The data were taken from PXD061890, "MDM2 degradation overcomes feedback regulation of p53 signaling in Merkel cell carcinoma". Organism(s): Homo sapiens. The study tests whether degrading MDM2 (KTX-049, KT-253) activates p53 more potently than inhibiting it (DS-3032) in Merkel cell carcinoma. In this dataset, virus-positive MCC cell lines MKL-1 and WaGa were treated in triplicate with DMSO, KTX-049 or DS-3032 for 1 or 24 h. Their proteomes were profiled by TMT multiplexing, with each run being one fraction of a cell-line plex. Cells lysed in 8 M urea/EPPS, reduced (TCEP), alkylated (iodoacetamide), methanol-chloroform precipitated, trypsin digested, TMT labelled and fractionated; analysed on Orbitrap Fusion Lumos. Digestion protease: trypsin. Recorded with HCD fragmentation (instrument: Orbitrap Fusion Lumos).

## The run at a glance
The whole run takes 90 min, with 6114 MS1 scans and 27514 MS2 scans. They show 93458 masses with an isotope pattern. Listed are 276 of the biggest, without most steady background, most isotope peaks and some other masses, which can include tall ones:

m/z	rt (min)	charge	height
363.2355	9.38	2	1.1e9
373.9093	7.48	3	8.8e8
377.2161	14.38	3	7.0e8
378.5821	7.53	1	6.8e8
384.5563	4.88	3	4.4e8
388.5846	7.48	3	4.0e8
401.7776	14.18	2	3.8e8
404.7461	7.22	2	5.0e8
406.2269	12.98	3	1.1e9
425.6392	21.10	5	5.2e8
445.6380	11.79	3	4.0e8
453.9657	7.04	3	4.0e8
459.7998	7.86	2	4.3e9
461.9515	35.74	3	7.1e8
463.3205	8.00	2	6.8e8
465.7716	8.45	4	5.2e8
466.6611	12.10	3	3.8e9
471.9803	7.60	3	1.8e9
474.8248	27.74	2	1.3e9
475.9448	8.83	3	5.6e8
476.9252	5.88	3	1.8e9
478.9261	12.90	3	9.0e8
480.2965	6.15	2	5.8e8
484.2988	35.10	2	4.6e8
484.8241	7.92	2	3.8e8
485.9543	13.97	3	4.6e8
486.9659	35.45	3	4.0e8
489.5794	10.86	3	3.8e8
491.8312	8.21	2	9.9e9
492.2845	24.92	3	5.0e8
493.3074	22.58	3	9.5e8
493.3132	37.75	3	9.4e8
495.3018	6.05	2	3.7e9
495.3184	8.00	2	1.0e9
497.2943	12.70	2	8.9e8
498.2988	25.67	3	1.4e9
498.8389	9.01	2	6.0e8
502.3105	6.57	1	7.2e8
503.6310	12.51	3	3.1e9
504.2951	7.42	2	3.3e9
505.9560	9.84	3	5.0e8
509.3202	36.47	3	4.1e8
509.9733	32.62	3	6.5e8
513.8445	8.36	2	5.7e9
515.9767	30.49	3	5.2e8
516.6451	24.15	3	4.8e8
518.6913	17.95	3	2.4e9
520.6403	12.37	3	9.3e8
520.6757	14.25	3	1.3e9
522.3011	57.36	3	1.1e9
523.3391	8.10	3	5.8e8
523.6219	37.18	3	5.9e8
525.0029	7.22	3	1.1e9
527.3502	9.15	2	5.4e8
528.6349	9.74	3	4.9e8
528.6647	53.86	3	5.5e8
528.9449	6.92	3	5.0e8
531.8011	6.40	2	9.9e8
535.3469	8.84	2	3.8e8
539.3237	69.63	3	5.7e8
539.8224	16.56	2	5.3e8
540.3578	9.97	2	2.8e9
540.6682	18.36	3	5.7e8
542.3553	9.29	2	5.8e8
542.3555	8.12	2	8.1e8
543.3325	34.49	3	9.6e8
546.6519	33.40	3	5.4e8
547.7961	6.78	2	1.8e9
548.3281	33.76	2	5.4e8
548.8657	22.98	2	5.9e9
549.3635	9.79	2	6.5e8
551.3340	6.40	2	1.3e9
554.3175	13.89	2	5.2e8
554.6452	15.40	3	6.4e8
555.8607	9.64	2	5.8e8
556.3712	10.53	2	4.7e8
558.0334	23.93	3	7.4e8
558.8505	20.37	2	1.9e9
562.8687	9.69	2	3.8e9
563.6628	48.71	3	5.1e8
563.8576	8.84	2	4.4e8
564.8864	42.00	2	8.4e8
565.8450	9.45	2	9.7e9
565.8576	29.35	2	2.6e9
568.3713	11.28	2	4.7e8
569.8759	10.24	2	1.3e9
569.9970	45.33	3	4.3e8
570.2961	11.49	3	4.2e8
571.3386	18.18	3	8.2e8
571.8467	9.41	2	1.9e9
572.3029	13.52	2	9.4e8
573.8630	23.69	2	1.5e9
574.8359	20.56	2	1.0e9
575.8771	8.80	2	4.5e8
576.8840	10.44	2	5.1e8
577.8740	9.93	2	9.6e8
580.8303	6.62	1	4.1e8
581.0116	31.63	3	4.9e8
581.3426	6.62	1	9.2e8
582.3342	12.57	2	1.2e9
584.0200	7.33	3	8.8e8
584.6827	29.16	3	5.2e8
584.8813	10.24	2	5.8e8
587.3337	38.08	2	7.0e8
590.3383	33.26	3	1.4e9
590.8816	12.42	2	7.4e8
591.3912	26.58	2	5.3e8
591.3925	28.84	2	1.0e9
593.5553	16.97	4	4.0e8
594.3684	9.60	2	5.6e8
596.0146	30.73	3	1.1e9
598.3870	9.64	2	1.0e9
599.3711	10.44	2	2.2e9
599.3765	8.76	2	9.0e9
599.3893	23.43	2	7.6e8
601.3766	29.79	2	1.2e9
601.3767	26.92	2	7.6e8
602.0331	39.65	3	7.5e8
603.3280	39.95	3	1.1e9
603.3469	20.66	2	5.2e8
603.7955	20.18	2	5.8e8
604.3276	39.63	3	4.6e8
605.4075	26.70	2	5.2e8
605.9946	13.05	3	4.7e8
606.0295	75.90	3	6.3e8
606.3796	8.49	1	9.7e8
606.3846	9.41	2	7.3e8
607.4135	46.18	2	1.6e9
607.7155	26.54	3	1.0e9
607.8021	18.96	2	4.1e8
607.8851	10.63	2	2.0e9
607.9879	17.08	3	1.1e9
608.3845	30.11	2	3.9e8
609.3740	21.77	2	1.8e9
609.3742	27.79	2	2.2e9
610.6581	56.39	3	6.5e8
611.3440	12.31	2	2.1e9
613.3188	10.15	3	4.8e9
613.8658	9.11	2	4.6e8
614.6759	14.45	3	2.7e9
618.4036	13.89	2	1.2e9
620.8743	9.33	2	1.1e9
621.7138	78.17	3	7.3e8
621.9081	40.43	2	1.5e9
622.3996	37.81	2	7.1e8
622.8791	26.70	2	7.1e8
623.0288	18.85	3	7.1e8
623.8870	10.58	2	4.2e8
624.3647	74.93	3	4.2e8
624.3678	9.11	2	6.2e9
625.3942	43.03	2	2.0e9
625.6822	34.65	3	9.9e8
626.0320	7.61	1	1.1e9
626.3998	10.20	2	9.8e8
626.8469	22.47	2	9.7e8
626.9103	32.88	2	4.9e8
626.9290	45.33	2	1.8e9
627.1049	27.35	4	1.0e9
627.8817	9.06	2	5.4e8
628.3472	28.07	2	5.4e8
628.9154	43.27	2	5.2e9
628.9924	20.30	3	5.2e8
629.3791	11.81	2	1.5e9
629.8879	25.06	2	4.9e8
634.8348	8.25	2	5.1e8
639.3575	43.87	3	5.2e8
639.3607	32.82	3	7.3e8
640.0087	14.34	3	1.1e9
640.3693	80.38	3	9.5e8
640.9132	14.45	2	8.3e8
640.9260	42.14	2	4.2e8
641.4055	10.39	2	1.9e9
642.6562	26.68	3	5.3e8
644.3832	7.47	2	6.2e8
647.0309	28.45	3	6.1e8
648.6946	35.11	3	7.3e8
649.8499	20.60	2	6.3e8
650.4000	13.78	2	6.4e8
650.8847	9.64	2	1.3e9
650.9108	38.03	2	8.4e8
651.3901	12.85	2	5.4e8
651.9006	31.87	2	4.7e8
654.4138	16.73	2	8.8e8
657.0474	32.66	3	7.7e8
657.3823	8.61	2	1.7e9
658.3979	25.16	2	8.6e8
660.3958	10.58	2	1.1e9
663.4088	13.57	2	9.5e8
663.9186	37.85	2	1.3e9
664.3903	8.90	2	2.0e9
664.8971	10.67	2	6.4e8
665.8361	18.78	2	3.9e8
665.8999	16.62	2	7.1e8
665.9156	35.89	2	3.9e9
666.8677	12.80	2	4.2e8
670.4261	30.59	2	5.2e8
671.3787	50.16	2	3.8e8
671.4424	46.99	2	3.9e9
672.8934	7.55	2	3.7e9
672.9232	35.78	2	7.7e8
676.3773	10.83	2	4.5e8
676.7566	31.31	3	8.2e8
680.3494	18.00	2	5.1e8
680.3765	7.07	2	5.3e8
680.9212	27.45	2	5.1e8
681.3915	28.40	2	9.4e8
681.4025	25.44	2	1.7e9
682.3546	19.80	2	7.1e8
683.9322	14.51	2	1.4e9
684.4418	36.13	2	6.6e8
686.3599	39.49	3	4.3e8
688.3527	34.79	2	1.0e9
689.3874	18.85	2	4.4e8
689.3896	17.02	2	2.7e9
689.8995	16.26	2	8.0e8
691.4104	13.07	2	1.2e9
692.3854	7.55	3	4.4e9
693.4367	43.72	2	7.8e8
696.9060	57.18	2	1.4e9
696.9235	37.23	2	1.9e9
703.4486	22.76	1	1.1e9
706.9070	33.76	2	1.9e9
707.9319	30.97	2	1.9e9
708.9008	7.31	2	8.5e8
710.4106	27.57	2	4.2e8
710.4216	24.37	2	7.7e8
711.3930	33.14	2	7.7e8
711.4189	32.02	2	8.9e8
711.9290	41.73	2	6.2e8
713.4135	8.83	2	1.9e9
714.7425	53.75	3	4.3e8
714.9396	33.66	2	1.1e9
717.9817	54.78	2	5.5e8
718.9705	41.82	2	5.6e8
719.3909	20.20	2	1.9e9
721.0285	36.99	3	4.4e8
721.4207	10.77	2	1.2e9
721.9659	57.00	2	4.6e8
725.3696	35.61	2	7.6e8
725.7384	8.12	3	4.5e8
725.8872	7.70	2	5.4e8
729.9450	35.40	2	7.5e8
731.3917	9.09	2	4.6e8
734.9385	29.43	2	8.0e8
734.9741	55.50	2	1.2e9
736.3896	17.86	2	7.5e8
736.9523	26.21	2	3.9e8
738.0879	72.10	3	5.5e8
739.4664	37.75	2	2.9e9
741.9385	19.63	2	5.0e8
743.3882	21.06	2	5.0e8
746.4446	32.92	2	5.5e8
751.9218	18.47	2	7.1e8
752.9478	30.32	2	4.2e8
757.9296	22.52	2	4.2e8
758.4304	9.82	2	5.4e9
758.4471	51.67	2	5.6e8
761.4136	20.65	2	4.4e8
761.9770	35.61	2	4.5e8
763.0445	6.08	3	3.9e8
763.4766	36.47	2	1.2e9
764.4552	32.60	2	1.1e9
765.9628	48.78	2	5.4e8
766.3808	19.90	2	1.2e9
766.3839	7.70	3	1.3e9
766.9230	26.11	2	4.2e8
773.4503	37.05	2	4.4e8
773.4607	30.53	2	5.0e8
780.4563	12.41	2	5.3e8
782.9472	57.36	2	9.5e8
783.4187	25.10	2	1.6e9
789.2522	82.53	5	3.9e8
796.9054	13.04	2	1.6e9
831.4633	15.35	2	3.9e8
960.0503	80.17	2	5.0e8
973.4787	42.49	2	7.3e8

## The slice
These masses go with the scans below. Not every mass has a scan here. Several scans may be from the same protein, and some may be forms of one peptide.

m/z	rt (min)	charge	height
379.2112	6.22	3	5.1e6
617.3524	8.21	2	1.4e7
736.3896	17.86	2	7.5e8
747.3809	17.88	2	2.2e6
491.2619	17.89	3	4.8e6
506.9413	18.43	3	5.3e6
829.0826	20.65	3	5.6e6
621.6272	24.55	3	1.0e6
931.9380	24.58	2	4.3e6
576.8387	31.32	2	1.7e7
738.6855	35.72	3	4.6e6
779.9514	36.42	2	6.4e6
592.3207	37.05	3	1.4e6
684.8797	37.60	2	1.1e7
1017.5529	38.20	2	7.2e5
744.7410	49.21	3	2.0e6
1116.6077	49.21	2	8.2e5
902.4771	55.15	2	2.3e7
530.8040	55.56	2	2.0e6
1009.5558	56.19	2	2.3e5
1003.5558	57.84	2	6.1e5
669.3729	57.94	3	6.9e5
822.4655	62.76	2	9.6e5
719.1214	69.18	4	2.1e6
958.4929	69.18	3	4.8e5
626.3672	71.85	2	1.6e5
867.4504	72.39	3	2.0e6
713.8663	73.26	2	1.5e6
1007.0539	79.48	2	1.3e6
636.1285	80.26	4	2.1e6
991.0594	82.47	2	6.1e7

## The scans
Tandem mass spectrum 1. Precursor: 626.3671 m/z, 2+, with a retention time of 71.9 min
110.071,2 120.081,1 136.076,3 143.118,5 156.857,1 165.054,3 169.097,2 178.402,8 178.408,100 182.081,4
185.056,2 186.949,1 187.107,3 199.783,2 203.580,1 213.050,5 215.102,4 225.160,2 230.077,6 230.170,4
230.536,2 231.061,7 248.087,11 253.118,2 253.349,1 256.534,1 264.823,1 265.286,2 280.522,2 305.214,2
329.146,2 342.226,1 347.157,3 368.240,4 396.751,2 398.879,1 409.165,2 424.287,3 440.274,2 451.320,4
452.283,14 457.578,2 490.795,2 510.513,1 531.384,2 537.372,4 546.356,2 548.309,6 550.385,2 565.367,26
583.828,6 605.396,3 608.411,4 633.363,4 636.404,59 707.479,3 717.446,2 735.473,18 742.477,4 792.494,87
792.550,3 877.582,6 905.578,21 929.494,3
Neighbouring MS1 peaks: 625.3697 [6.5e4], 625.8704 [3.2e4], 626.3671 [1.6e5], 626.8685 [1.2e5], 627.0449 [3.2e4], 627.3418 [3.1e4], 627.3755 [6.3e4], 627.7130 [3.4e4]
Candidate peptides:
1. [TMTpro]-FLAVGLVDN [99%]
From: Splicing factor 3B subunit 3 (SF3B3, Q15393)
Labelled peaks:
m/z 120.081: imm F
m/z 187.107: int. VD-CO
m/z 215.102: int. VD
m/z 230.077: y2-H2O
m/z 231.061: y2-NH3
m/z 248.087: y2
m/z 305.214: tag ion
m/z 329.146: y3-H2O
m/z 347.157: y3
m/z 424.287: a1
m/z 452.283: b1
m/z 537.372: a2
m/z 565.367: b2
m/z 608.411: a3
m/z 636.404: b3
m/z 707.479: a4
m/z 735.473: b4
m/z 792.494: b5
m/z 877.582: a6
m/z 905.578: b6

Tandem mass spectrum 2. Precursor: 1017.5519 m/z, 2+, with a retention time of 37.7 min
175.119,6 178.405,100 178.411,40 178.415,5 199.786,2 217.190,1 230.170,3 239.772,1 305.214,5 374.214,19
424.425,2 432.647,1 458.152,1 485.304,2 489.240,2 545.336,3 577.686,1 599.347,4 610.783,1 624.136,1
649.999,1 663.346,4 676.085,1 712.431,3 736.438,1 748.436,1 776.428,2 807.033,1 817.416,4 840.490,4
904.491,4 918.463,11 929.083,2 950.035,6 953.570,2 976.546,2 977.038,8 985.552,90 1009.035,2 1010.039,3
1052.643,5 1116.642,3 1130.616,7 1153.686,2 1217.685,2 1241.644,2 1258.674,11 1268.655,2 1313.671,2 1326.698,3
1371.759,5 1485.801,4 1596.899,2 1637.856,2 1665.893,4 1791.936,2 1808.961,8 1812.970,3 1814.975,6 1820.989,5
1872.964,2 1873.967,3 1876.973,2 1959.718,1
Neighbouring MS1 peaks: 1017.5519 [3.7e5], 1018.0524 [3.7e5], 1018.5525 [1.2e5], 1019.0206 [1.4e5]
Candidate peptides:
1. [TMTpro]-PM[Oxidation]NIQLVTSQIDAQR [98%]
From: THO complex subunit 4 (ALYREF, Q86V81)
Labelled peaks:
m/z 175.119: y1
m/z 305.214: tag ion
m/z 374.214: y3
m/z 485.304: b2-CH4SO
m/z 489.240: y4
m/z 599.347: b3-CH4SO
m/z 663.346: b3
m/z 712.431: b4-CH4SO
m/z 748.436: a4
m/z 776.428: b4
m/z 817.416: y7
m/z 840.490: b5-CH4SO
m/z 904.491: b5
m/z 918.463: y8
m/z 953.570: b6-CH4SO
m/z 985.552: p-CH4SO 2+
m/z 1009.035: p-NH3 2+
m/z 1052.643: b7-CH4SO
m/z 1116.642: b7
m/z 1130.616: y10
m/z 1153.686: b8-CH4SO
m/z 1217.685: b8
m/z 1241.644: y11-NH3
m/z 1258.674: y11
m/z 1371.759: y12
m/z 1485.801: y13
m/z 1596.899: b12-CH4SO

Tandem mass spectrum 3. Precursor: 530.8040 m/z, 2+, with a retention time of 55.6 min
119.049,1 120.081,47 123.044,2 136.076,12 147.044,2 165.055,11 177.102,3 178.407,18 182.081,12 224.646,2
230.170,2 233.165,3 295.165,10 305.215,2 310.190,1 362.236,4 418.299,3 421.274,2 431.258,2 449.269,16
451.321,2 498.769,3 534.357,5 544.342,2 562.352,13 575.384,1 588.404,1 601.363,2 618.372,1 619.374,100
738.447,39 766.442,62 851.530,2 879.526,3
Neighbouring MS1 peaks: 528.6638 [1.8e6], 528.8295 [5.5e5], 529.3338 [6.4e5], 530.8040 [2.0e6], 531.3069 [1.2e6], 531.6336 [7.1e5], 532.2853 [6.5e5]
Candidate peptides:
1. [TMTpro]-GSIGFLY [99%]
From: Splicing factor 3B subunit 3 (SF3B3, Q15393)
Labelled peaks:
m/z 120.081: imm F
m/z 136.076: imm Y
m/z 182.081: y1
m/z 295.165: y2
m/z 305.215: tag ion
m/z 362.236: b1
m/z 421.274: a2
m/z 431.258: b2-H2O
m/z 449.269: b2
m/z 534.357: a3
m/z 544.342: b3-H2O
m/z 562.352: b3
m/z 601.363: b4-H2O
m/z 619.374: b4
m/z 738.447: a5
m/z 766.442: b5
m/z 851.530: a6
m/z 879.526: b6

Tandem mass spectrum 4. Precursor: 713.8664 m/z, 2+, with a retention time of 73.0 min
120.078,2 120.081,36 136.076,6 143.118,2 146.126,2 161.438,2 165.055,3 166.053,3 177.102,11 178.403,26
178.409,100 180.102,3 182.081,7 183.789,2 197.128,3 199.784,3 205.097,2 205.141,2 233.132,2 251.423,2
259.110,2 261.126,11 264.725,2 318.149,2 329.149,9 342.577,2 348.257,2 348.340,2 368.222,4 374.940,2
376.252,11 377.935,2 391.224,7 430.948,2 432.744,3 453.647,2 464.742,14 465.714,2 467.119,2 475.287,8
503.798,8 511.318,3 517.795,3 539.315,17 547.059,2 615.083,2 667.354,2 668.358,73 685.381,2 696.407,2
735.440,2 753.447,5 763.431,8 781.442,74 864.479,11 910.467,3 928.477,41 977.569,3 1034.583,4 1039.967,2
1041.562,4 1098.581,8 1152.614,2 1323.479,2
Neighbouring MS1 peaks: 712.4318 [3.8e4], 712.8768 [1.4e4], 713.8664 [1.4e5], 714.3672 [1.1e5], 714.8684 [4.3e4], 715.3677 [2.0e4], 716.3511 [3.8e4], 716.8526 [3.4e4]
Candidate peptides:
1. [TMTpro]-AYELM[Oxidation]LGFY [99%]
From: Opioid growth factor receptor (OGFR, Q9NZT2)
Labelled peaks:
m/z 120.081: imm F
m/z 136.076: imm Y
m/z 177.102: int. GF-CO
m/z 182.081: y1
m/z 205.097: int. GF
m/z 233.132: int. LM[Oxidation]-CO
m/z 261.126: int. LM[Oxidation]
m/z 318.149: int. M[Oxidation]LG
m/z 329.149: y2
m/z 348.257: a1
m/z 376.252: b1
m/z 511.318: a2
m/z 539.315: b2
m/z 668.358: b3
m/z 753.447: a4
m/z 763.431: b4-H2O
m/z 781.442: b4
m/z 864.479: b5-CH4SO
m/z 910.467: b5-H2O
m/z 928.477: b5
m/z 977.569: b6-CH4SO
m/z 1034.583: b7-CH4SO
m/z 1041.562: b6
m/z 1098.581: b7

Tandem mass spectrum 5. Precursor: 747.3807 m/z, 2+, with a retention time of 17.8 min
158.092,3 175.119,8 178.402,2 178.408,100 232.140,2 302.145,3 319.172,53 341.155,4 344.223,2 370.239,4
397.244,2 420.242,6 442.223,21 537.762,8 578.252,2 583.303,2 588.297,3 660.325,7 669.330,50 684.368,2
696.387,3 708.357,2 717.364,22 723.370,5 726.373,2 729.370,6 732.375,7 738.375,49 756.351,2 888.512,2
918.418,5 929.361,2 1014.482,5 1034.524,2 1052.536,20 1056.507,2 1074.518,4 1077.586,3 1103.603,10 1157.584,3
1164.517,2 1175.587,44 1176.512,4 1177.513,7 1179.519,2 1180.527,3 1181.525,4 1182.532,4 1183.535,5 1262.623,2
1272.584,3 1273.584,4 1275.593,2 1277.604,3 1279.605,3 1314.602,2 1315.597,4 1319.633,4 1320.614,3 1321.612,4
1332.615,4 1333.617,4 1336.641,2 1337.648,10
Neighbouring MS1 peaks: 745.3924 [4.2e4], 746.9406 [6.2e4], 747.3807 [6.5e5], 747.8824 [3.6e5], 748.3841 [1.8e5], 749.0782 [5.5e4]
Candidate peptides: unassigned

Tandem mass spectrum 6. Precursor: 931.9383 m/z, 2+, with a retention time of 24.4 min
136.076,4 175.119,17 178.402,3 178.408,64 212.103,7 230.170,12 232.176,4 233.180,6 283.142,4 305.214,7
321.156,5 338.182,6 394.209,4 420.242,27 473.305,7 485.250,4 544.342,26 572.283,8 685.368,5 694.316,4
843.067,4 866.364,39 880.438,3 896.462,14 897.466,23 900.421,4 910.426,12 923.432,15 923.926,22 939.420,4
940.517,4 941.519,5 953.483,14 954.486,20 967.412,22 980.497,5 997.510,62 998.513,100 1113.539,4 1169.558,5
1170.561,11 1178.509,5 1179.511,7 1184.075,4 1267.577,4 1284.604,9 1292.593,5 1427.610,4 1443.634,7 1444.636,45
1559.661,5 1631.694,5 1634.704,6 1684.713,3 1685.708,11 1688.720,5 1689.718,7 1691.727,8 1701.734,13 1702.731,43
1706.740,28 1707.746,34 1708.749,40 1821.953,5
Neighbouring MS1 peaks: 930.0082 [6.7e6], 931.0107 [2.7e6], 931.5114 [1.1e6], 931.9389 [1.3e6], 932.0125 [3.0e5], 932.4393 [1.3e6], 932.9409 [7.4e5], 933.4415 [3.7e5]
Candidate peptides:
1. [TMTpro]-DC[Carbamidomethyl]NGDTPNLSFYR [99%]
From: Opioid growth factor receptor (OGFR, Q9NZT2)
Labelled peaks:
m/z 136.076: imm Y
m/z 175.119: y1
m/z 305.214: tag ion
m/z 321.156: y2-NH3
m/z 338.182: y2
m/z 420.242: b1
m/z 485.250: y3
m/z 572.283: y4
m/z 685.368: y5
m/z 694.316: b3
m/z 866.364: b5
m/z 896.462: y7
m/z 923.432: p-NH3 2+
m/z 923.926: p-NH3 2+ 13C
m/z 939.420: a6
m/z 967.412: b6
m/z 997.510: y8
m/z 1169.558: y10
m/z 1178.509: b8
m/z 1179.511: b8 13C
m/z 1443.634: y12

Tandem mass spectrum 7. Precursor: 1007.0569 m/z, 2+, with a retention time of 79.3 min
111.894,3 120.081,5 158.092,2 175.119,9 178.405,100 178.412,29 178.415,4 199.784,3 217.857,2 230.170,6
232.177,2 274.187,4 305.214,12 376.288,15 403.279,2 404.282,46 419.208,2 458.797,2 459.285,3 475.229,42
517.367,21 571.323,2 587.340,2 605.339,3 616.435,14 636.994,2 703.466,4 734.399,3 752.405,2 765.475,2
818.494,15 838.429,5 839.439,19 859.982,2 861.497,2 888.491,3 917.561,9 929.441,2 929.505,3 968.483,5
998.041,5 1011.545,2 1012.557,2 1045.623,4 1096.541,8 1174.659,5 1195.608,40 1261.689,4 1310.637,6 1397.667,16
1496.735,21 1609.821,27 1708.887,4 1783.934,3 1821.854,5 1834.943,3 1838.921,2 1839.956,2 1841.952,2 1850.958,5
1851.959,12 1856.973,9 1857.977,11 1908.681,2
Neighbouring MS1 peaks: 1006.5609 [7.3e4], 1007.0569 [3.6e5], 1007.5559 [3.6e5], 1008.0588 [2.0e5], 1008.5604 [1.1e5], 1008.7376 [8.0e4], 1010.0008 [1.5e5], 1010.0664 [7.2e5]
Candidate peptides:
1. [TMTpro]-VIVSDVQESFIW[Dioxidation]VR [90%]
From: Splicing factor 3B subunit 3 (SF3B3, Q15393)
Labelled peaks:
m/z 120.081: imm F
m/z 158.092: y1-NH3
m/z 175.119: y1
m/z 274.187: y2
m/z 305.214: tag ion
m/z 376.288: a1
m/z 404.282: b1
m/z 475.229: y3-NH3
m/z 517.367: b2
m/z 605.339: y4
m/z 616.435: b3
m/z 703.466: b4
m/z 752.405: y5
m/z 818.494: b5
m/z 839.439: y6
m/z 917.561: b6
m/z 968.483: y7
m/z 998.041: p-H2O 2+
m/z 1045.623: b7
m/z 1096.541: y8
m/z 1174.659: b8
m/z 1195.608: y9
m/z 1261.689: b9
m/z 1310.637: y10
m/z 1397.667: y11
m/z 1496.735: y12
m/z 1609.821: y13

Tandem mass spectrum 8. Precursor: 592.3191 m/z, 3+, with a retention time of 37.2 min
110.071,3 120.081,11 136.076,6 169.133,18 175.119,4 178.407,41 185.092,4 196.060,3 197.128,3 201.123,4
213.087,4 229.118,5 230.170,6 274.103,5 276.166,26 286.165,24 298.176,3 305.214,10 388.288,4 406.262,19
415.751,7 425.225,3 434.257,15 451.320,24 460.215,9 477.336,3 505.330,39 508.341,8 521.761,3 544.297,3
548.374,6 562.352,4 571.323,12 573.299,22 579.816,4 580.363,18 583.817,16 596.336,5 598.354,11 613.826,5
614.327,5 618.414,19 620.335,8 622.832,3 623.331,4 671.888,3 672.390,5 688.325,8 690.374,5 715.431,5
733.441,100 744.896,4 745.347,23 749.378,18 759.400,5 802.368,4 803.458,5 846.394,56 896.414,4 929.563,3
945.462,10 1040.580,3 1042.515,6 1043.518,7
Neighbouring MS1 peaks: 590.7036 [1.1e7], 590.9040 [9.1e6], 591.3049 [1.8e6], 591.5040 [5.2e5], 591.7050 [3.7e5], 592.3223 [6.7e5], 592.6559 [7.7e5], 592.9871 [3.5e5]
Candidate peptides:
1. [TMTpro]-TVLDPVTGDLS[Dehydrated]DTR [45%]
2. [TMTpro]-TVLDPVTGDLSD[Dehydrated]TR [45%]
The peaks do not settle the modification site.
From: Splicing factor 3B subunit 3 (SF3B3, Q15393)
Labelled peaks for the first candidate:
m/z 169.133: int. PV-CO
m/z 175.119: y1
m/z 185.092: int. DP-CO
m/z 197.128: int. PV
m/z 201.123: int. VT
m/z 213.087: int. DP
m/z 229.118: int. LD
m/z 274.103: int. TGD
m/z 276.166: y2
m/z 298.176: int. PVT
m/z 305.214: tag ion
m/z 406.262: b1
m/z 460.215: y4
m/z 477.336: a2
m/z 505.330: b2
m/z 521.761: y10 2+
m/z 573.299: y5
m/z 618.414: b3
m/z 688.325: y6
m/z 715.431: b4-H2O
m/z 733.441: b4
m/z 745.347: y7
m/z 846.394: y8
m/z 929.563: b6
m/z 945.462: y9
m/z 1042.515: y10
m/z 1043.518: y10 13C

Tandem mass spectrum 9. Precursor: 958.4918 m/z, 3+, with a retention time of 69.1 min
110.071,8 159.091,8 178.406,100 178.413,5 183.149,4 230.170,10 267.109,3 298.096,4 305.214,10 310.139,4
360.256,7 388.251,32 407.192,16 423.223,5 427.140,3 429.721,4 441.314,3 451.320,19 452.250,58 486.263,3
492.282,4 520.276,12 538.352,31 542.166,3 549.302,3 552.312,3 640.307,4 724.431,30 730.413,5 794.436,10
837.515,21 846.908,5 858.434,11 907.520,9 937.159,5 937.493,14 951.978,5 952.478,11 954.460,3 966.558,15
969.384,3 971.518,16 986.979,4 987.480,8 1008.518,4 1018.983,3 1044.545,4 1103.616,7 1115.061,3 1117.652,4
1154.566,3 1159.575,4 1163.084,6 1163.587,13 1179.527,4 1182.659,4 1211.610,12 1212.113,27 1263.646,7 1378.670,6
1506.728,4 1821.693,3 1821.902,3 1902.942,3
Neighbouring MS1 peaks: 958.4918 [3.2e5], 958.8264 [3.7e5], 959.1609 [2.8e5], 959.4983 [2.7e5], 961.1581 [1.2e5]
Candidate peptides:
1. [TMTpro]-M[Oxidation]PPPDLPLWQDC[Carbamidomethyl]HELWSK[TMTpro] [99%]
From: Cyclin-dependent kinase 13 (CDK13, Q14004)
Labelled peaks:
m/z 110.071: imm H
m/z 159.091: imm W
m/z 267.109: int. HE
m/z 298.096: int. C[Carbamidomethyl]H
m/z 305.214: tag ion
m/z 310.139: int. PPD
m/z 407.192: int. PPPD
m/z 423.223: int. PPDL
m/z 427.140: int. C[Carbamidomethyl]HE
m/z 451.320: y1
m/z 452.250: b1
m/z 520.276: int. PPPDL
m/z 538.352: y2
m/z 542.166: int. DC[Carbamidomethyl]HE
m/z 549.302: b2
m/z 552.312: y6 2+
m/z 640.307: int. PLWQD
m/z 724.431: y3
m/z 794.436: b5-CH4SO
m/z 837.515: y4
m/z 846.908: y10 2+
m/z 858.434: b5
m/z 907.520: b6-CH4SO
m/z 937.159: p-CH4SO 3+
m/z 937.493: p-CH4SO 3+ 13C
m/z 951.978: y12 2+
m/z 952.478: y12 2+ 13C
m/z 954.460: b13 2+
m/z 966.558: y5
m/z 971.518: b6
m/z 1008.518: y13 2+
m/z 1018.983: b14 2+
m/z 1103.616: y6
m/z 1117.652: b8-CH4SO
m/z 1154.566: y16-NH3 2+
m/z 1163.084: y16 2+
m/z 1163.587: y16 2+ 13C
m/z 1211.610: y17 2+
m/z 1212.113: y17 2+ 13C
m/z 1263.646: y7
m/z 1378.670: y8
m/z 1506.728: y9
m/z 1902.942: y12

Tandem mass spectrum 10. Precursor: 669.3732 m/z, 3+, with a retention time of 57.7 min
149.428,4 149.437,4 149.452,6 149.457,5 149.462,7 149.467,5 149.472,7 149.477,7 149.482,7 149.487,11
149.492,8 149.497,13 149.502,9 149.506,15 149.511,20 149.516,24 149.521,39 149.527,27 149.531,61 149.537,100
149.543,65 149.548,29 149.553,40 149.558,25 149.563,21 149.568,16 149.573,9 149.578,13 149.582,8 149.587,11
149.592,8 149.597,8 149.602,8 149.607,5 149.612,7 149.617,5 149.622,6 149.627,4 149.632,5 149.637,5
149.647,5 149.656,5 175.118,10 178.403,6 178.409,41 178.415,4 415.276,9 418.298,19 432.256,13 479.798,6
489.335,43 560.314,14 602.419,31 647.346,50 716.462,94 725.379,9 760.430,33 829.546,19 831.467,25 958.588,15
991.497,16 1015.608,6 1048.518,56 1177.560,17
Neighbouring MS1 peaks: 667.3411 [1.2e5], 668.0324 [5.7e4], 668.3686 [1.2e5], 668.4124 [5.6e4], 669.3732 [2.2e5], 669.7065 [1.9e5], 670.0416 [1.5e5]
Candidate peptides:
1. [TMTpro]-IALNLEGC[Carbamidomethyl]ALSQGSLR [99%]
From: Opioid growth factor receptor (OGFR, Q9NZT2)
Labelled peaks:
m/z 175.118: y1
m/z 418.298: b1
m/z 432.256: y4
m/z 489.335: b2
m/z 560.314: y5
m/z 602.419: b3
m/z 647.346: y6
m/z 716.462: b4
m/z 760.430: y7
m/z 829.546: b5
m/z 831.467: y8
m/z 958.588: b6
m/z 991.497: y9
m/z 1015.608: b7
m/z 1048.518: y10
m/z 1177.560: y11

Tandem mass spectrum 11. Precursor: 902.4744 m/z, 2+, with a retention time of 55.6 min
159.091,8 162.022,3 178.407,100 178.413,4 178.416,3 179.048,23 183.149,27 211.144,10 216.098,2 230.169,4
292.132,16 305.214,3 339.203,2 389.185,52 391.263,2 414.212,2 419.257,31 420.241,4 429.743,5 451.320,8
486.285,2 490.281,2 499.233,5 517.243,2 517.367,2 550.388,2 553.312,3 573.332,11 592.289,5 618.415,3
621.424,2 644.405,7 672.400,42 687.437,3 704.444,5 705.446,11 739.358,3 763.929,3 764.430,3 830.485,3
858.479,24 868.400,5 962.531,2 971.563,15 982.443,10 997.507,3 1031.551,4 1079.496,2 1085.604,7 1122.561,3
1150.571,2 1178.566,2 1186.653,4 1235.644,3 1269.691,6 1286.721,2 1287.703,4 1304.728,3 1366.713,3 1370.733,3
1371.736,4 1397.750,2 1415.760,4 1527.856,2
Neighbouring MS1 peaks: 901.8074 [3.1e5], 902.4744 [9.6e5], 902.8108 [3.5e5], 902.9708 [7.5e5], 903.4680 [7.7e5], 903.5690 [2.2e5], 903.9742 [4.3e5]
Candidate peptides:
1. [TMTpro]-NPGVWLNTTQPLC[Carbamidomethyl] [99%]
From: Methyl-CpG-binding domain protein 3 (MBD3, O95983)
Labelled peaks:
m/z 159.091: imm W
m/z 179.048: y1
m/z 183.149: int. PL-CO
m/z 211.144: int. PL
m/z 216.098: int. NT
m/z 292.132: y2
m/z 305.214: tag ion
m/z 339.203: int. QPL
m/z 389.185: y3
m/z 391.263: a1
m/z 414.212: int. WLN
m/z 419.257: b1
m/z 499.233: y4-H2O
m/z 517.243: y4
m/z 553.312: int. PGVWL
m/z 573.332: b3
m/z 644.405: a4
m/z 672.400: b4
m/z 830.485: a5
m/z 858.479: b5
m/z 971.563: b6
m/z 1085.604: b7
m/z 1186.653: b8
m/z 1269.691: b9-H2O
m/z 1287.703: b9
m/z 1397.750: b10-H2O
m/z 1415.760: b10

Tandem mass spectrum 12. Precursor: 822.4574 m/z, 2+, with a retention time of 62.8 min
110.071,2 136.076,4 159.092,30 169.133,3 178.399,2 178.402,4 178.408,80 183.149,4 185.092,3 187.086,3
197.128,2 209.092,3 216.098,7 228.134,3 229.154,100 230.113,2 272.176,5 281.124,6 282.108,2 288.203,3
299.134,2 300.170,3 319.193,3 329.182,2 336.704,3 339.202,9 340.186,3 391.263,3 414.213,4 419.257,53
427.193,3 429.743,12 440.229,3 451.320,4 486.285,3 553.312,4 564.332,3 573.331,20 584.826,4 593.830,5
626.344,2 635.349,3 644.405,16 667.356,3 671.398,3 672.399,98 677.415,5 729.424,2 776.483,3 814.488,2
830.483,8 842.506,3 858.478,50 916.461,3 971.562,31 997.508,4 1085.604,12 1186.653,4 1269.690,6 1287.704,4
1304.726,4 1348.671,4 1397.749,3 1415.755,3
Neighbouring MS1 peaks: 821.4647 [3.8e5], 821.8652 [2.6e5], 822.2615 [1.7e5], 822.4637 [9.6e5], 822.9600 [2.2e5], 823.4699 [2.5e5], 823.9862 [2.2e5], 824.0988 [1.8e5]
Compared with scan 11, the neutral mass is about 160.03 Da lighter. Shared peaks include that scan's b3, b4, b5, b6, b7, b8, b9 and b10. Moved by the same mass: scan 11's y3 to 229.154 (y2 here).
Candidate peptides:
1. [TMTpro]-NPGVWLNTTQPL [99%]
From: Methyl-CpG-binding domain protein 3 (MBD3, O95983)
Labelled peaks:
m/z 159.092: imm W
m/z 216.098: int. NT
m/z 228.134: int. LN
m/z 229.154: y2
m/z 230.113: int. TQ
m/z 272.176: int. WL-CO
m/z 300.170: int. WL
m/z 329.182: int. LNT
m/z 339.202: y3-H2O
m/z 340.186: y3-NH3
m/z 391.263: a1
m/z 414.213: int. WLN
m/z 419.257: b1
m/z 440.229: int. PGVW
m/z 553.312: int. PGVWL
m/z 573.331: b3
m/z 644.405: a4
m/z 667.356: int. PGVWLN
m/z 672.399: b4
m/z 830.483: a5
m/z 858.478: b5
m/z 971.562: b6
m/z 1085.604: b7
m/z 1186.653: b8
m/z 1269.690: b9-H2O
m/z 1287.704: b9
m/z 1397.749: b10-H2O
m/z 1415.755: b10

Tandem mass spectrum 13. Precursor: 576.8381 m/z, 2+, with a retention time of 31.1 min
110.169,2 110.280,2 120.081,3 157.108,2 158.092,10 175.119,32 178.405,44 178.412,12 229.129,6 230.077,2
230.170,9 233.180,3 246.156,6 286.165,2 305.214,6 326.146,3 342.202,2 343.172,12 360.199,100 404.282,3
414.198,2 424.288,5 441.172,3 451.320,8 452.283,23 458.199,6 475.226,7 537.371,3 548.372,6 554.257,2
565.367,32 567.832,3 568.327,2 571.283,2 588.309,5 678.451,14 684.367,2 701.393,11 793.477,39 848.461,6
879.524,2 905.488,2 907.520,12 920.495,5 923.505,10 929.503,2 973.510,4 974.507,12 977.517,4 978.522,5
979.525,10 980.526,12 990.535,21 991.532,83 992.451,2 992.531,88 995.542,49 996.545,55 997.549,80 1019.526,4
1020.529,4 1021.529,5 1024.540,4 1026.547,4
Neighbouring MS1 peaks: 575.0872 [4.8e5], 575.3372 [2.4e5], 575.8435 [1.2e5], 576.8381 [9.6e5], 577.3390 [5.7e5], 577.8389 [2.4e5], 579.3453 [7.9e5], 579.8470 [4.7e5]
Candidate peptides:
1. [TMTpro]-FLLDNAR [99%]
From: Autophagy-related protein 16-1 (ATG16L1, Q676U5)
Labelled peaks:
m/z 120.081: imm F
m/z 157.108: y1-H2O
m/z 158.092: y1-NH3
m/z 175.119: y1
m/z 229.129: y2-NH3
m/z 246.156: y2
m/z 305.214: tag ion
m/z 342.202: int. LLD
m/z 343.172: y3-NH3
m/z 360.199: y3
m/z 414.198: int. LDNA
m/z 424.288: a1
m/z 452.283: b1
m/z 458.199: y4-NH3
m/z 475.226: y4
m/z 537.371: a2
m/z 565.367: b2
m/z 567.832: p-H2O 2+
m/z 568.327: p-NH3 2+
m/z 571.283: y5-NH3
m/z 588.309: y5
m/z 678.451: b3
m/z 684.367: y6-NH3
m/z 701.393: y6
m/z 793.477: b4
m/z 879.524: a5
m/z 907.520: b5

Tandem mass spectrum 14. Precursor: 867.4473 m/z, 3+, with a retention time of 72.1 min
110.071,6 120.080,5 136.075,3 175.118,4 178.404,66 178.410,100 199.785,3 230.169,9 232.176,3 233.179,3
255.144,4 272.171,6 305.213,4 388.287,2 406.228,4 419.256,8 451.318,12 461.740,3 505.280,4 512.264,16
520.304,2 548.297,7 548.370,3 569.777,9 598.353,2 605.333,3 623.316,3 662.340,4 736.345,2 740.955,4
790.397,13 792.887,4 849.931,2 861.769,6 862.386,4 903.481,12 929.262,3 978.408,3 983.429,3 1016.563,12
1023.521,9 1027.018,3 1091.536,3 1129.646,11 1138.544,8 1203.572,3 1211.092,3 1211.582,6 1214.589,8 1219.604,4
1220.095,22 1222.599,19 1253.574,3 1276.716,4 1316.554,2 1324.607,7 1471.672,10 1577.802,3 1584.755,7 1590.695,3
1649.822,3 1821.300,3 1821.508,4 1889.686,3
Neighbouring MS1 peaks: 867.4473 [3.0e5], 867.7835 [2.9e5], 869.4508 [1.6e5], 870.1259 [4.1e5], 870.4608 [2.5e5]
Candidate peptides:
1. [TMTpro]-NENQLIIFADDTYPRWVTT [99%]
From: Splicing factor 3B subunit 3 (SF3B3, Q15393)
Labelled peaks:
m/z 120.080: imm F
m/z 136.075: imm Y
m/z 305.213: tag ion
m/z 419.256: b1
m/z 461.740: y7 2+
m/z 512.264: y8 2+
m/z 520.304: a2
m/z 548.297: b2
m/z 569.777: y9 2+
m/z 662.340: b3
m/z 736.345: y12 2+
m/z 790.397: b4
m/z 792.887: y13 2+
m/z 861.769: p-NH3 3+
m/z 903.481: b5
m/z 1016.563: b6
m/z 1023.521: y8
m/z 1027.018: y17 2+
m/z 1091.536: y18 2+
m/z 1129.646: b7
m/z 1138.544: y9
m/z 1253.574: y10
m/z 1276.716: b8
m/z 1324.607: y11
m/z 1471.672: y12
m/z 1577.802: b11
m/z 1584.755: y13

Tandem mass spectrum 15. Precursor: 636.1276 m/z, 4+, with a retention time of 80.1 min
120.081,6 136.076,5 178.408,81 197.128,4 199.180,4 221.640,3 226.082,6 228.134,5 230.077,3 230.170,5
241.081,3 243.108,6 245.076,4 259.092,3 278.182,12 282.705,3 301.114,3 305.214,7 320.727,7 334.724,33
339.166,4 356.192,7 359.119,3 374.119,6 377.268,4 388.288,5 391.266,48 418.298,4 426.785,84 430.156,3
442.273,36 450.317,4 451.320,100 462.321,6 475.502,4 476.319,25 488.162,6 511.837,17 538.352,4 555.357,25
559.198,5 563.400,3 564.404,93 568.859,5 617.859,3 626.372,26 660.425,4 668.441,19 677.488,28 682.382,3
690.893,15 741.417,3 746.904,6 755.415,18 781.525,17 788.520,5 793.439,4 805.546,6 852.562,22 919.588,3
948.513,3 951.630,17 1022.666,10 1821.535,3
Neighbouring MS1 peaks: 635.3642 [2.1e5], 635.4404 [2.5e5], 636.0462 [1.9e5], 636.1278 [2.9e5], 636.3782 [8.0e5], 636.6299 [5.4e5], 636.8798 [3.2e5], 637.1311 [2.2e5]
Candidate peptides:
1. [TMTpro]-HILLAVANDEELNQLLK[TMTpro] [99%]
From: Core histone macro-H2A.1 (MACROH2A1, O75367) (or a close relative)
Labelled peaks:
m/z 221.640: b1 2+
m/z 228.134: int. LN
m/z 230.077: int. ND
m/z 241.081: int. EE-H2O
m/z 243.108: int. NQ
m/z 245.076: int. DE
m/z 259.092: int. EE
m/z 278.182: b2 2+
m/z 282.705: y2 2+
m/z 301.114: int. AND
m/z 305.214: tag ion
m/z 334.724: b3 2+
m/z 356.192: int. LNQ
m/z 359.119: int. NDE
m/z 374.119: int. DEE
m/z 391.266: b4 2+
m/z 426.785: b5 2+
m/z 430.156: int. ANDE
m/z 442.273: b1
m/z 451.320: y1
m/z 476.319: b6 2+
m/z 488.162: int. NDEE
m/z 511.837: b7 2+
m/z 555.357: b2
m/z 564.404: y2
m/z 568.859: b8 2+
m/z 617.859: b9-NH3 2+
m/z 626.372: b9 2+
m/z 668.441: b3
m/z 677.488: y3
m/z 682.382: b10-NH3 2+
m/z 690.893: b10 2+
m/z 746.904: b11-NH3 2+
m/z 755.415: b11 2+
m/z 781.525: b4
m/z 788.520: y4-NH3
m/z 805.546: y4
m/z 852.562: b5
m/z 919.588: y5
m/z 951.630: b6
m/z 1022.666: b7

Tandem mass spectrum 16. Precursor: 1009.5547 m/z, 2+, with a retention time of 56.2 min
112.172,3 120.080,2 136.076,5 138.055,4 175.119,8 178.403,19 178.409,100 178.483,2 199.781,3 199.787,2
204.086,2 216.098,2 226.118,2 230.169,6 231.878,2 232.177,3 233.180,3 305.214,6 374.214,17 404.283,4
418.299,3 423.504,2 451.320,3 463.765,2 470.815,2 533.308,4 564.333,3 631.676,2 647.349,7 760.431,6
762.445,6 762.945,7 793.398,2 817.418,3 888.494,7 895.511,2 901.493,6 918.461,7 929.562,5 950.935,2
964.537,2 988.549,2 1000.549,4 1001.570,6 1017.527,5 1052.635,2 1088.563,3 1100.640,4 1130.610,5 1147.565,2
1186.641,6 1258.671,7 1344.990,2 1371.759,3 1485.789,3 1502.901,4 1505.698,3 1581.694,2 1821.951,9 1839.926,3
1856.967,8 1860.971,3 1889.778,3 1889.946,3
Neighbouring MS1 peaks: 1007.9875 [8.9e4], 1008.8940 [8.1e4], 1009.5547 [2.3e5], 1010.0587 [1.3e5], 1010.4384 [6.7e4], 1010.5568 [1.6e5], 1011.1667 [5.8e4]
Compared with scan 2, this peptide measures about 15.99 Da lighter. Recurring here: that scan's y1, y3, y7, y8, y10, y11, y12 and y13. Moved by the same mass: scan 2's b3 to 647.349, b4 to 760.431, b5 to 888.494, b7 to 1100.640.
Candidate peptides:
1. [TMTpro]-PMNIQLVTSQIDAQR [99%]
From: THO complex subunit 4 (ALYREF, Q86V81)
Labelled peaks:
m/z 175.119: y1
m/z 305.214: tag ion
m/z 374.214: y3
m/z 533.308: b2
m/z 647.349: b3
m/z 760.431: b4
m/z 817.418: y7
m/z 888.494: b5
m/z 918.461: y8
m/z 1000.549: p-H2O 2+
m/z 1001.570: b6
m/z 1017.527: y9
m/z 1100.640: b7
m/z 1130.610: y10
m/z 1258.671: y11
m/z 1371.759: y12
m/z 1485.789: y13

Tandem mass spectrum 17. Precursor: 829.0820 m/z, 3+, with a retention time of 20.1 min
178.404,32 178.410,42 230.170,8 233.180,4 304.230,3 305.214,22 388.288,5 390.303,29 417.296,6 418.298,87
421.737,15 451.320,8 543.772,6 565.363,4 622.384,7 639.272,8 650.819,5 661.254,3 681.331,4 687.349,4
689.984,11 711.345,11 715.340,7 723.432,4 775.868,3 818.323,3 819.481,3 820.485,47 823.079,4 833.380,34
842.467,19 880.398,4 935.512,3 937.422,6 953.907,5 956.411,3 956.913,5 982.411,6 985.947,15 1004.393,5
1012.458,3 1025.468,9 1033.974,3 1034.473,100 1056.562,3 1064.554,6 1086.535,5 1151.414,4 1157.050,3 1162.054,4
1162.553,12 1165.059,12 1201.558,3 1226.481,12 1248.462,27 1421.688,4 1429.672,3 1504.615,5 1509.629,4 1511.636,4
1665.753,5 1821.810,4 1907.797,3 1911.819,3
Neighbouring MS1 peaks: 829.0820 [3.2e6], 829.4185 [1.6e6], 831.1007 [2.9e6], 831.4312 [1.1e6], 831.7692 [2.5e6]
Candidate peptides:
1. [TMTpro]-LPPNTNDEVDEDPTGNK[TMTpro] plus a sodium ion in place of a proton (+21.982 Da), site not determined [90%]
From: Splicing factor 3B subunit 3 (SF3B3, Q15393)
Labelled peaks:
m/z 305.214: tag ion
m/z 390.303: a1
m/z 418.298: b1
m/z 451.320: y1
m/z 543.772: y7 2+
m/z 565.363: y2
m/z 622.384: y3
m/z 639.272: int. PPNTND
m/z 650.819: y9 2+
m/z 689.984: y16 3+
m/z 715.340: y10 2+
m/z 723.432: y4
m/z 820.485: y5
m/z 823.079: p-H2O 3+
m/z 880.398: y13 2+
m/z 935.512: y6
m/z 937.422: y14 2+
m/z 985.947: y15 2+
m/z 1025.468: y16-H2O 2+
m/z 1034.473: y16 2+
m/z 1056.562: b7
m/z 1086.535: y7
m/z 1201.558: y8
m/z 1429.672: y10
m/z 1665.753: b12

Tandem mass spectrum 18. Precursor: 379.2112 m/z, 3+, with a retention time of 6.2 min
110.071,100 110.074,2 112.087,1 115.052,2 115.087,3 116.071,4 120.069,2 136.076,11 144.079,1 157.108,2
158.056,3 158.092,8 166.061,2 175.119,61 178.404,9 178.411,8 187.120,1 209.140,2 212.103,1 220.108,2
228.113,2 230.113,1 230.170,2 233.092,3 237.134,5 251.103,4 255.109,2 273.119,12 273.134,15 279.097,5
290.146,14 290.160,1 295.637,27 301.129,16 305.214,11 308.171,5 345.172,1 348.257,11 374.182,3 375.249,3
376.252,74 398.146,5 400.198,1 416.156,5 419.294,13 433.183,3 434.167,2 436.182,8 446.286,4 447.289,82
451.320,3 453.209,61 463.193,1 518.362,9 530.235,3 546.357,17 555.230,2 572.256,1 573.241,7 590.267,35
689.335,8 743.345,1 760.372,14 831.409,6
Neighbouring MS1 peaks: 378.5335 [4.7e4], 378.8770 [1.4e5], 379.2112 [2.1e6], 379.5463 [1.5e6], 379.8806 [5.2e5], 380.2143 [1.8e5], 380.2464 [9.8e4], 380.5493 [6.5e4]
Candidate peptides:
1. [TMTpro]-AAVHYDR [99%]
From: THO complex subunit 4 (ALYREF, Q86V81)
Labelled peaks:
m/z 110.071: imm H
m/z 112.087: imm R-NH3
m/z 136.076: imm Y
m/z 157.108: y1-H2O
m/z 158.092: y1-NH3
m/z 175.119: y1
m/z 209.140: int. VH-CO
m/z 237.134: int. VH
m/z 251.103: int. YD-CO
m/z 273.119: y2-NH3
m/z 273.134: int. HY-CO
m/z 279.097: int. YD
m/z 290.146: y2
m/z 295.637: y4 2+
m/z 301.129: int. HY
m/z 305.214: tag ion
m/z 308.171: int. AVH
m/z 345.172: y5 2+
m/z 348.257: a1
m/z 376.252: b1
m/z 400.198: int. VHY
m/z 416.156: int. HYD
m/z 419.294: a2
m/z 436.182: y3-NH3
m/z 447.289: b2
m/z 453.209: y3
m/z 518.362: a3
m/z 546.357: b3
m/z 572.256: y4-H2O
m/z 573.241: y4-NH3
m/z 590.267: y4
m/z 689.335: y5
m/z 743.345: y6-NH3
m/z 760.372: y6

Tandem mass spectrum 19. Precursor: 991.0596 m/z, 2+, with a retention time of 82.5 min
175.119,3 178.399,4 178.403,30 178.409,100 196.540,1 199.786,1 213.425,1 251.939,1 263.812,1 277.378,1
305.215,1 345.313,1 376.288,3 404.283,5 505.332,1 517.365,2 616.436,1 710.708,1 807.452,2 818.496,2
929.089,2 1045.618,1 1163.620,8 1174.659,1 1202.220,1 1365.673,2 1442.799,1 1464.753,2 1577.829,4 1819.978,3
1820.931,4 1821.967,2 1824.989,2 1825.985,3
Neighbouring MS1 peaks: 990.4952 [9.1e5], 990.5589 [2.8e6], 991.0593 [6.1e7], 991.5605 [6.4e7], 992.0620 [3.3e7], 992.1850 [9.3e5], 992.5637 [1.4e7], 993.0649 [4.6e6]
Against scan 7, the neutral mass is about 31.99 Da lighter. The peaks in common include scan 7's b1, b2, b3, b5, b7, b8 and y1. Shifted by that mass: that scan's y6 to 807.452, y9 to 1163.620, y11 to 1365.673, y12 to 1464.753, y13 to 1577.829.
Candidate peptides:
1. [TMTpro]-VIVSDVQESFIWVR [99%]
From: Splicing factor 3B subunit 3 (SF3B3, Q15393)
Labelled peaks:
m/z 175.119: y1
m/z 305.215: tag ion
m/z 376.288: a1
m/z 404.283: b1
m/z 517.365: b2
m/z 616.436: b3
m/z 807.452: y6
m/z 818.496: b5
m/z 1045.618: b7
m/z 1163.620: y9
m/z 1174.659: b8
m/z 1365.673: y11
m/z 1464.753: y12
m/z 1577.829: y13

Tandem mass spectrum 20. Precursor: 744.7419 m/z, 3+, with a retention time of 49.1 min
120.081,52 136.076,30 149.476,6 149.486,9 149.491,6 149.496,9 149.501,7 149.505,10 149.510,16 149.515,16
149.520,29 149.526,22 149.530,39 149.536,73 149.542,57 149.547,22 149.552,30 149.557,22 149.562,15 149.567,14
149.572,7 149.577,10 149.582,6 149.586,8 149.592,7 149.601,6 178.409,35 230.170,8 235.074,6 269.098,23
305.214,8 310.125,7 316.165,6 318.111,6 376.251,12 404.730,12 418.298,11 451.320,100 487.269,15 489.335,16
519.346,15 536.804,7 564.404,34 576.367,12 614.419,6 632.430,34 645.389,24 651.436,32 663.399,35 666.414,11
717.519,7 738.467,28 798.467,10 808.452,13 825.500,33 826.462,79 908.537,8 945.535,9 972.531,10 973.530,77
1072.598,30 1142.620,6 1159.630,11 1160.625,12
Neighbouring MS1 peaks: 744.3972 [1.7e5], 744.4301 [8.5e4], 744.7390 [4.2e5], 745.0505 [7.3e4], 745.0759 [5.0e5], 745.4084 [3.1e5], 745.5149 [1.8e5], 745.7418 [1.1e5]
Candidate peptides:
1. [TMTpro]-AISSYFVSTM[Oxidation]SSSIK[TMTpro] [99%]
From: Core histone macro-H2A.1 (MACROH2A1, O75367)
Labelled peaks:
m/z 120.081: imm F
m/z 136.076: imm Y
m/z 235.074: int. M[Oxidation]S
m/z 305.214: tag ion
m/z 376.251: b1
m/z 451.320: y1
m/z 489.335: b2
m/z 564.404: y2
m/z 576.367: b3
m/z 645.389: b4-H2O
m/z 651.436: y3
m/z 663.399: b4
m/z 738.467: y4
m/z 798.467: a5
m/z 808.452: b5-H2O
m/z 825.500: y5
m/z 826.462: b5
m/z 908.537: y6-CH4SO
m/z 945.535: a6
m/z 972.531: y6
m/z 973.530: b6
m/z 1072.598: b7
m/z 1159.630: b8
m/z 1160.625: y8

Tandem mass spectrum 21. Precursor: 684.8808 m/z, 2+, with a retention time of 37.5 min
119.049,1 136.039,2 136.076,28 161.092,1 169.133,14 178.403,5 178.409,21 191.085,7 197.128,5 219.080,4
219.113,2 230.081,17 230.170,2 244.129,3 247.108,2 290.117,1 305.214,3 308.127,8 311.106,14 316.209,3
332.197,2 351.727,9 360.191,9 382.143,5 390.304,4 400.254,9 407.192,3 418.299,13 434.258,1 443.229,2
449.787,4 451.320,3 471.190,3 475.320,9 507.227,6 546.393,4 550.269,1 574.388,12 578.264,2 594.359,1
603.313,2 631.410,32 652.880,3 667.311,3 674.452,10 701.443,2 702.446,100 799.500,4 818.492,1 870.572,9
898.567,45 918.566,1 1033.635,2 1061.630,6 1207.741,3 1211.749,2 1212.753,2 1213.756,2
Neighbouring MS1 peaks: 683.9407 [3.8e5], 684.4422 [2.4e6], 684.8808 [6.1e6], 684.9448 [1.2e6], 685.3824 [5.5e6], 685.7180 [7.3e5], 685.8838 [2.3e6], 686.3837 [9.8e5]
Candidate peptides:
1. [TMTpro]-IGVGAPVYM[Oxidation]AA [99%]
From: Core histone macro-H2A.1 (MACROH2A1, O75367)
Labelled peaks:
m/z 136.076: imm Y
m/z 161.092: y2
m/z 169.133: int. PV-CO
m/z 191.085: int. M[Oxidation]A-CO
m/z 197.128: int. PV
m/z 219.080: int. M[Oxidation]A
m/z 244.129: y3-CH4SO
m/z 290.117: y3-H2O
m/z 305.214: tag ion
m/z 308.127: y3
m/z 311.106: int. YM[Oxidation]
m/z 360.191: int. PVY
m/z 382.143: int. YM[Oxidation]A
m/z 390.304: a1
m/z 407.192: y4-CH4SO
m/z 418.299: b1
m/z 471.190: y4
m/z 475.320: b2
m/z 507.227: int. PVYM[Oxidation]
m/z 546.393: a3
m/z 574.388: b3
m/z 578.264: int. PVYM[Oxidation]A
m/z 603.313: y6-CH4SO
m/z 631.410: b4
m/z 652.880: p-CH4SO 2+
m/z 667.311: y6
m/z 674.452: a5
m/z 702.446: b5
m/z 799.500: b6
m/z 870.572: a7
m/z 898.567: b7
m/z 1033.635: a8
m/z 1061.630: b8

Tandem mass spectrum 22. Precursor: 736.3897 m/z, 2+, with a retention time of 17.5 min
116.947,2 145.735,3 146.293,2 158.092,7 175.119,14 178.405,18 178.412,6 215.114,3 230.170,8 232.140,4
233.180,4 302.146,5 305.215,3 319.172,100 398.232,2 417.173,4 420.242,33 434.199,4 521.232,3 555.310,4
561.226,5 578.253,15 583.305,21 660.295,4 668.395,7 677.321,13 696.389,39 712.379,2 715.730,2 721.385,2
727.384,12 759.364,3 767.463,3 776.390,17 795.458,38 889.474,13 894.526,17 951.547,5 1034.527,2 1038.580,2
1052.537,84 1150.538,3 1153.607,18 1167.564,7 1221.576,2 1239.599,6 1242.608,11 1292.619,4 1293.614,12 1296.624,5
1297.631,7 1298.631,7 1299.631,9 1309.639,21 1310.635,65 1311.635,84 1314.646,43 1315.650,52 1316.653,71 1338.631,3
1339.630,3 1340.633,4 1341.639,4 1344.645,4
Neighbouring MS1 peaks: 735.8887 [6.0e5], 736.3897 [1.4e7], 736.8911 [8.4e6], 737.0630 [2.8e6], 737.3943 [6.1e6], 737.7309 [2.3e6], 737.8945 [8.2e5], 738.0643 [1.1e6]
Candidate peptides:
1. [TMTpro]-DYIVVGSDSGR [99%]
From: Splicing factor 3B subunit 3 (SF3B3, Q15393)
Labelled peaks:
m/z 158.092: y1-NH3
m/z 175.119: y1
m/z 215.114: y2-NH3
m/z 232.140: y2
m/z 302.146: y3-NH3
m/z 305.215: tag ion
m/z 319.172: y3
m/z 417.173: y4-NH3
m/z 420.242: b1
m/z 434.199: y4
m/z 521.232: y5
m/z 555.310: a2
m/z 561.226: y6-NH3
m/z 578.253: y6
m/z 583.305: b2
m/z 660.295: y7-NH3
m/z 668.395: a3
m/z 677.321: y7
m/z 696.389: b3
m/z 727.384: p-H2O 2+
m/z 759.364: y8-NH3
m/z 767.463: a4
m/z 776.390: y8
m/z 795.458: b4
m/z 889.474: y9
m/z 894.526: b5
m/z 951.547: b6
m/z 1034.527: y10-H2O
m/z 1038.580: b7
m/z 1052.537: y10
m/z 1153.607: b8

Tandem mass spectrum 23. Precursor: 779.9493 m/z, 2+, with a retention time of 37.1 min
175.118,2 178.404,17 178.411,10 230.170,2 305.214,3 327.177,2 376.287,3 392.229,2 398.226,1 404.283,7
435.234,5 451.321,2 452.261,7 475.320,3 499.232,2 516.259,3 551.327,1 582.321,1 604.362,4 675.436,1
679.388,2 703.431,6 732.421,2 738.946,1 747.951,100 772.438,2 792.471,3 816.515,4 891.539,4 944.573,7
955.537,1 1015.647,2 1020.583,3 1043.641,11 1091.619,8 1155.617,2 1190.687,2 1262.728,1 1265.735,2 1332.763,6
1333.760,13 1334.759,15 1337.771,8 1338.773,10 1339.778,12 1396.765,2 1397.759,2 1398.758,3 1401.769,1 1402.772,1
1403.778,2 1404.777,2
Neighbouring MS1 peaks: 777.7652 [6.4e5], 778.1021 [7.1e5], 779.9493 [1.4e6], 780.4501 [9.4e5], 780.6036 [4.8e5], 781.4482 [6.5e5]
Candidate peptides:
1. [TMTpro]-VAEVLQVPPM[Oxidation]R [99%]
From: NADH dehydrogenase [ubiquinone] flavoprotein 2, mitochondrial (NDUFV2, P19404)
Labelled peaks:
m/z 175.118: y1
m/z 305.214: tag ion
m/z 376.287: a1
m/z 404.283: b1
m/z 452.261: y4-CH4SO
m/z 475.320: b2
m/z 499.232: y4-NH3
m/z 516.259: y4
m/z 551.327: y5-CH4SO
m/z 604.362: b3
m/z 675.436: a4
m/z 679.388: y6-CH4SO
m/z 703.431: b4
m/z 747.951: p-CH4SO 2+
m/z 792.471: y7-CH4SO
m/z 816.515: b5
m/z 891.539: y8-CH4SO
m/z 944.573: b6
m/z 955.537: y8
m/z 1015.647: a7
m/z 1020.583: y9-CH4SO
m/z 1043.641: b7
m/z 1091.619: y10-CH4SO
m/z 1155.617: y10

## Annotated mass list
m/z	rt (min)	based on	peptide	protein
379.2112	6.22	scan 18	[TMTpro]-AAVHYDR	ALYREF
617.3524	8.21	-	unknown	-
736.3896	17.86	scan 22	[TMTpro]-DYIVVGSDSGR	SF3B3
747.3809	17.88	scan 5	unknown	-
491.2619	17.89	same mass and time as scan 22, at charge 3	[TMTpro]-DYIVVGSDSGR	SF3B3
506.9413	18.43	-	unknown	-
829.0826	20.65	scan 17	[TMTpro]-LPPNTNDEVDEDPTGNK[TMTpro] and a sodium ion in place of a proton (+21.982 Da), position not fixed by the fragments	SF3B3
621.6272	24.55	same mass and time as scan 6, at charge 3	[TMTpro]-DC[Carbamidomethyl]NGDTPNLSFYR	OGFR
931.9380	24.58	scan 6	[TMTpro]-DC[Carbamidomethyl]NGDTPNLSFYR	OGFR
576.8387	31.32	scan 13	[TMTpro]-FLLDNAR	ATG16L1
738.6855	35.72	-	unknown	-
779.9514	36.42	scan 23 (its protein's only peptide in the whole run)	[TMTpro]-VAEVLQVPPM[Oxidation]R	NDUFV2 (rests on one peptide)
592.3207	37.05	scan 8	[TMTpro]-TVLDPVTGDLS[Dehydrated]DTR (site uncertain)	SF3B3
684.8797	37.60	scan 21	[TMTpro]-IGVGAPVYM[Oxidation]AA	MACROH2A1
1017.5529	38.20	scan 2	[TMTpro]-PM[Oxidation]NIQLVTSQIDAQR	ALYREF
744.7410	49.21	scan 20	[TMTpro]-AISSYFVSTM[Oxidation]SSSIK[TMTpro]	MACROH2A1
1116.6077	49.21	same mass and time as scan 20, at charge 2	[TMTpro]-AISSYFVSTM[Oxidation]SSSIK[TMTpro]	MACROH2A1
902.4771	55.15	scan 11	[TMTpro]-NPGVWLNTTQPLC[Carbamidomethyl]	MBD3
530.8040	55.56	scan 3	[TMTpro]-GSIGFLY	SF3B3
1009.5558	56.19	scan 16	[TMTpro]-PMNIQLVTSQIDAQR	ALYREF
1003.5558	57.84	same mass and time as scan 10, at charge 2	[TMTpro]-IALNLEGC[Carbamidomethyl]ALSQGSLR	OGFR
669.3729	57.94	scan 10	[TMTpro]-IALNLEGC[Carbamidomethyl]ALSQGSLR	OGFR
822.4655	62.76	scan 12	[TMTpro]-NPGVWLNTTQPL	MBD3
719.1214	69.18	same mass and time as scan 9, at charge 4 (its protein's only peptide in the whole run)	[TMTpro]-M[Oxidation]PPPDLPLWQDC[Carbamidomethyl]HELWSK[TMTpro]	CDK13 (rests on one peptide)
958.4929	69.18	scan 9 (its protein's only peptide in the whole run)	[TMTpro]-M[Oxidation]PPPDLPLWQDC[Carbamidomethyl]HELWSK[TMTpro]	CDK13 (rests on one peptide)
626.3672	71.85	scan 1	[TMTpro]-FLAVGLVDN	SF3B3
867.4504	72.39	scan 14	[TMTpro]-NENQLIIFADDTYPRWVTT	SF3B3
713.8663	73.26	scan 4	[TMTpro]-AYELM[Oxidation]LGFY	OGFR
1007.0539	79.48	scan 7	[TMTpro]-VIVSDVQESFIW[Dioxidation]VR	SF3B3
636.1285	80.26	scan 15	[TMTpro]-HILLAVANDEELNQLLK[TMTpro]	MACROH2A1 (or a close relative)
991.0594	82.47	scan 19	[TMTpro]-VIVSDVQESFIWVR	SF3B3

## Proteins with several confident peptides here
- Scans 1, 3, 7, 8, 14, 17, 19 and 22: 7 peptides of Splicing factor 3B subunit 3 (SF3B3, Q15393). These scans cover residues 76-86, 604-612, 658-664, 677-690, 1000-1013, 1017-1035 and 1058-1074 of its 1217 residues.
- Scans 2, 16 and 18: 2 peptides of THO complex subunit 4 (ALYREF, Q86V81). These scans cover residues 135-141 and 175-189 of its 257 residues.
- Scans 4, 6 and 10: 3 peptides of Opioid growth factor receptor (OGFR, Q9NZT2). These scans cover residues 86-98, 170-178 and 410-425 of its 677 residues.
- Scans 11 and 12: 2 peptides of Methyl-CpG-binding domain protein 3 (MBD3, O95983). These scans cover residues 203-215 of its 291 residues.
- Scans 15, 20 and 21: 3 peptides of Core histone macro-H2A.1 (MACROH2A1, O75367). These scans cover residues 41-51, 80-96 and 330-344 of its 369 residues. 1 of the peptides could also come from a close relative.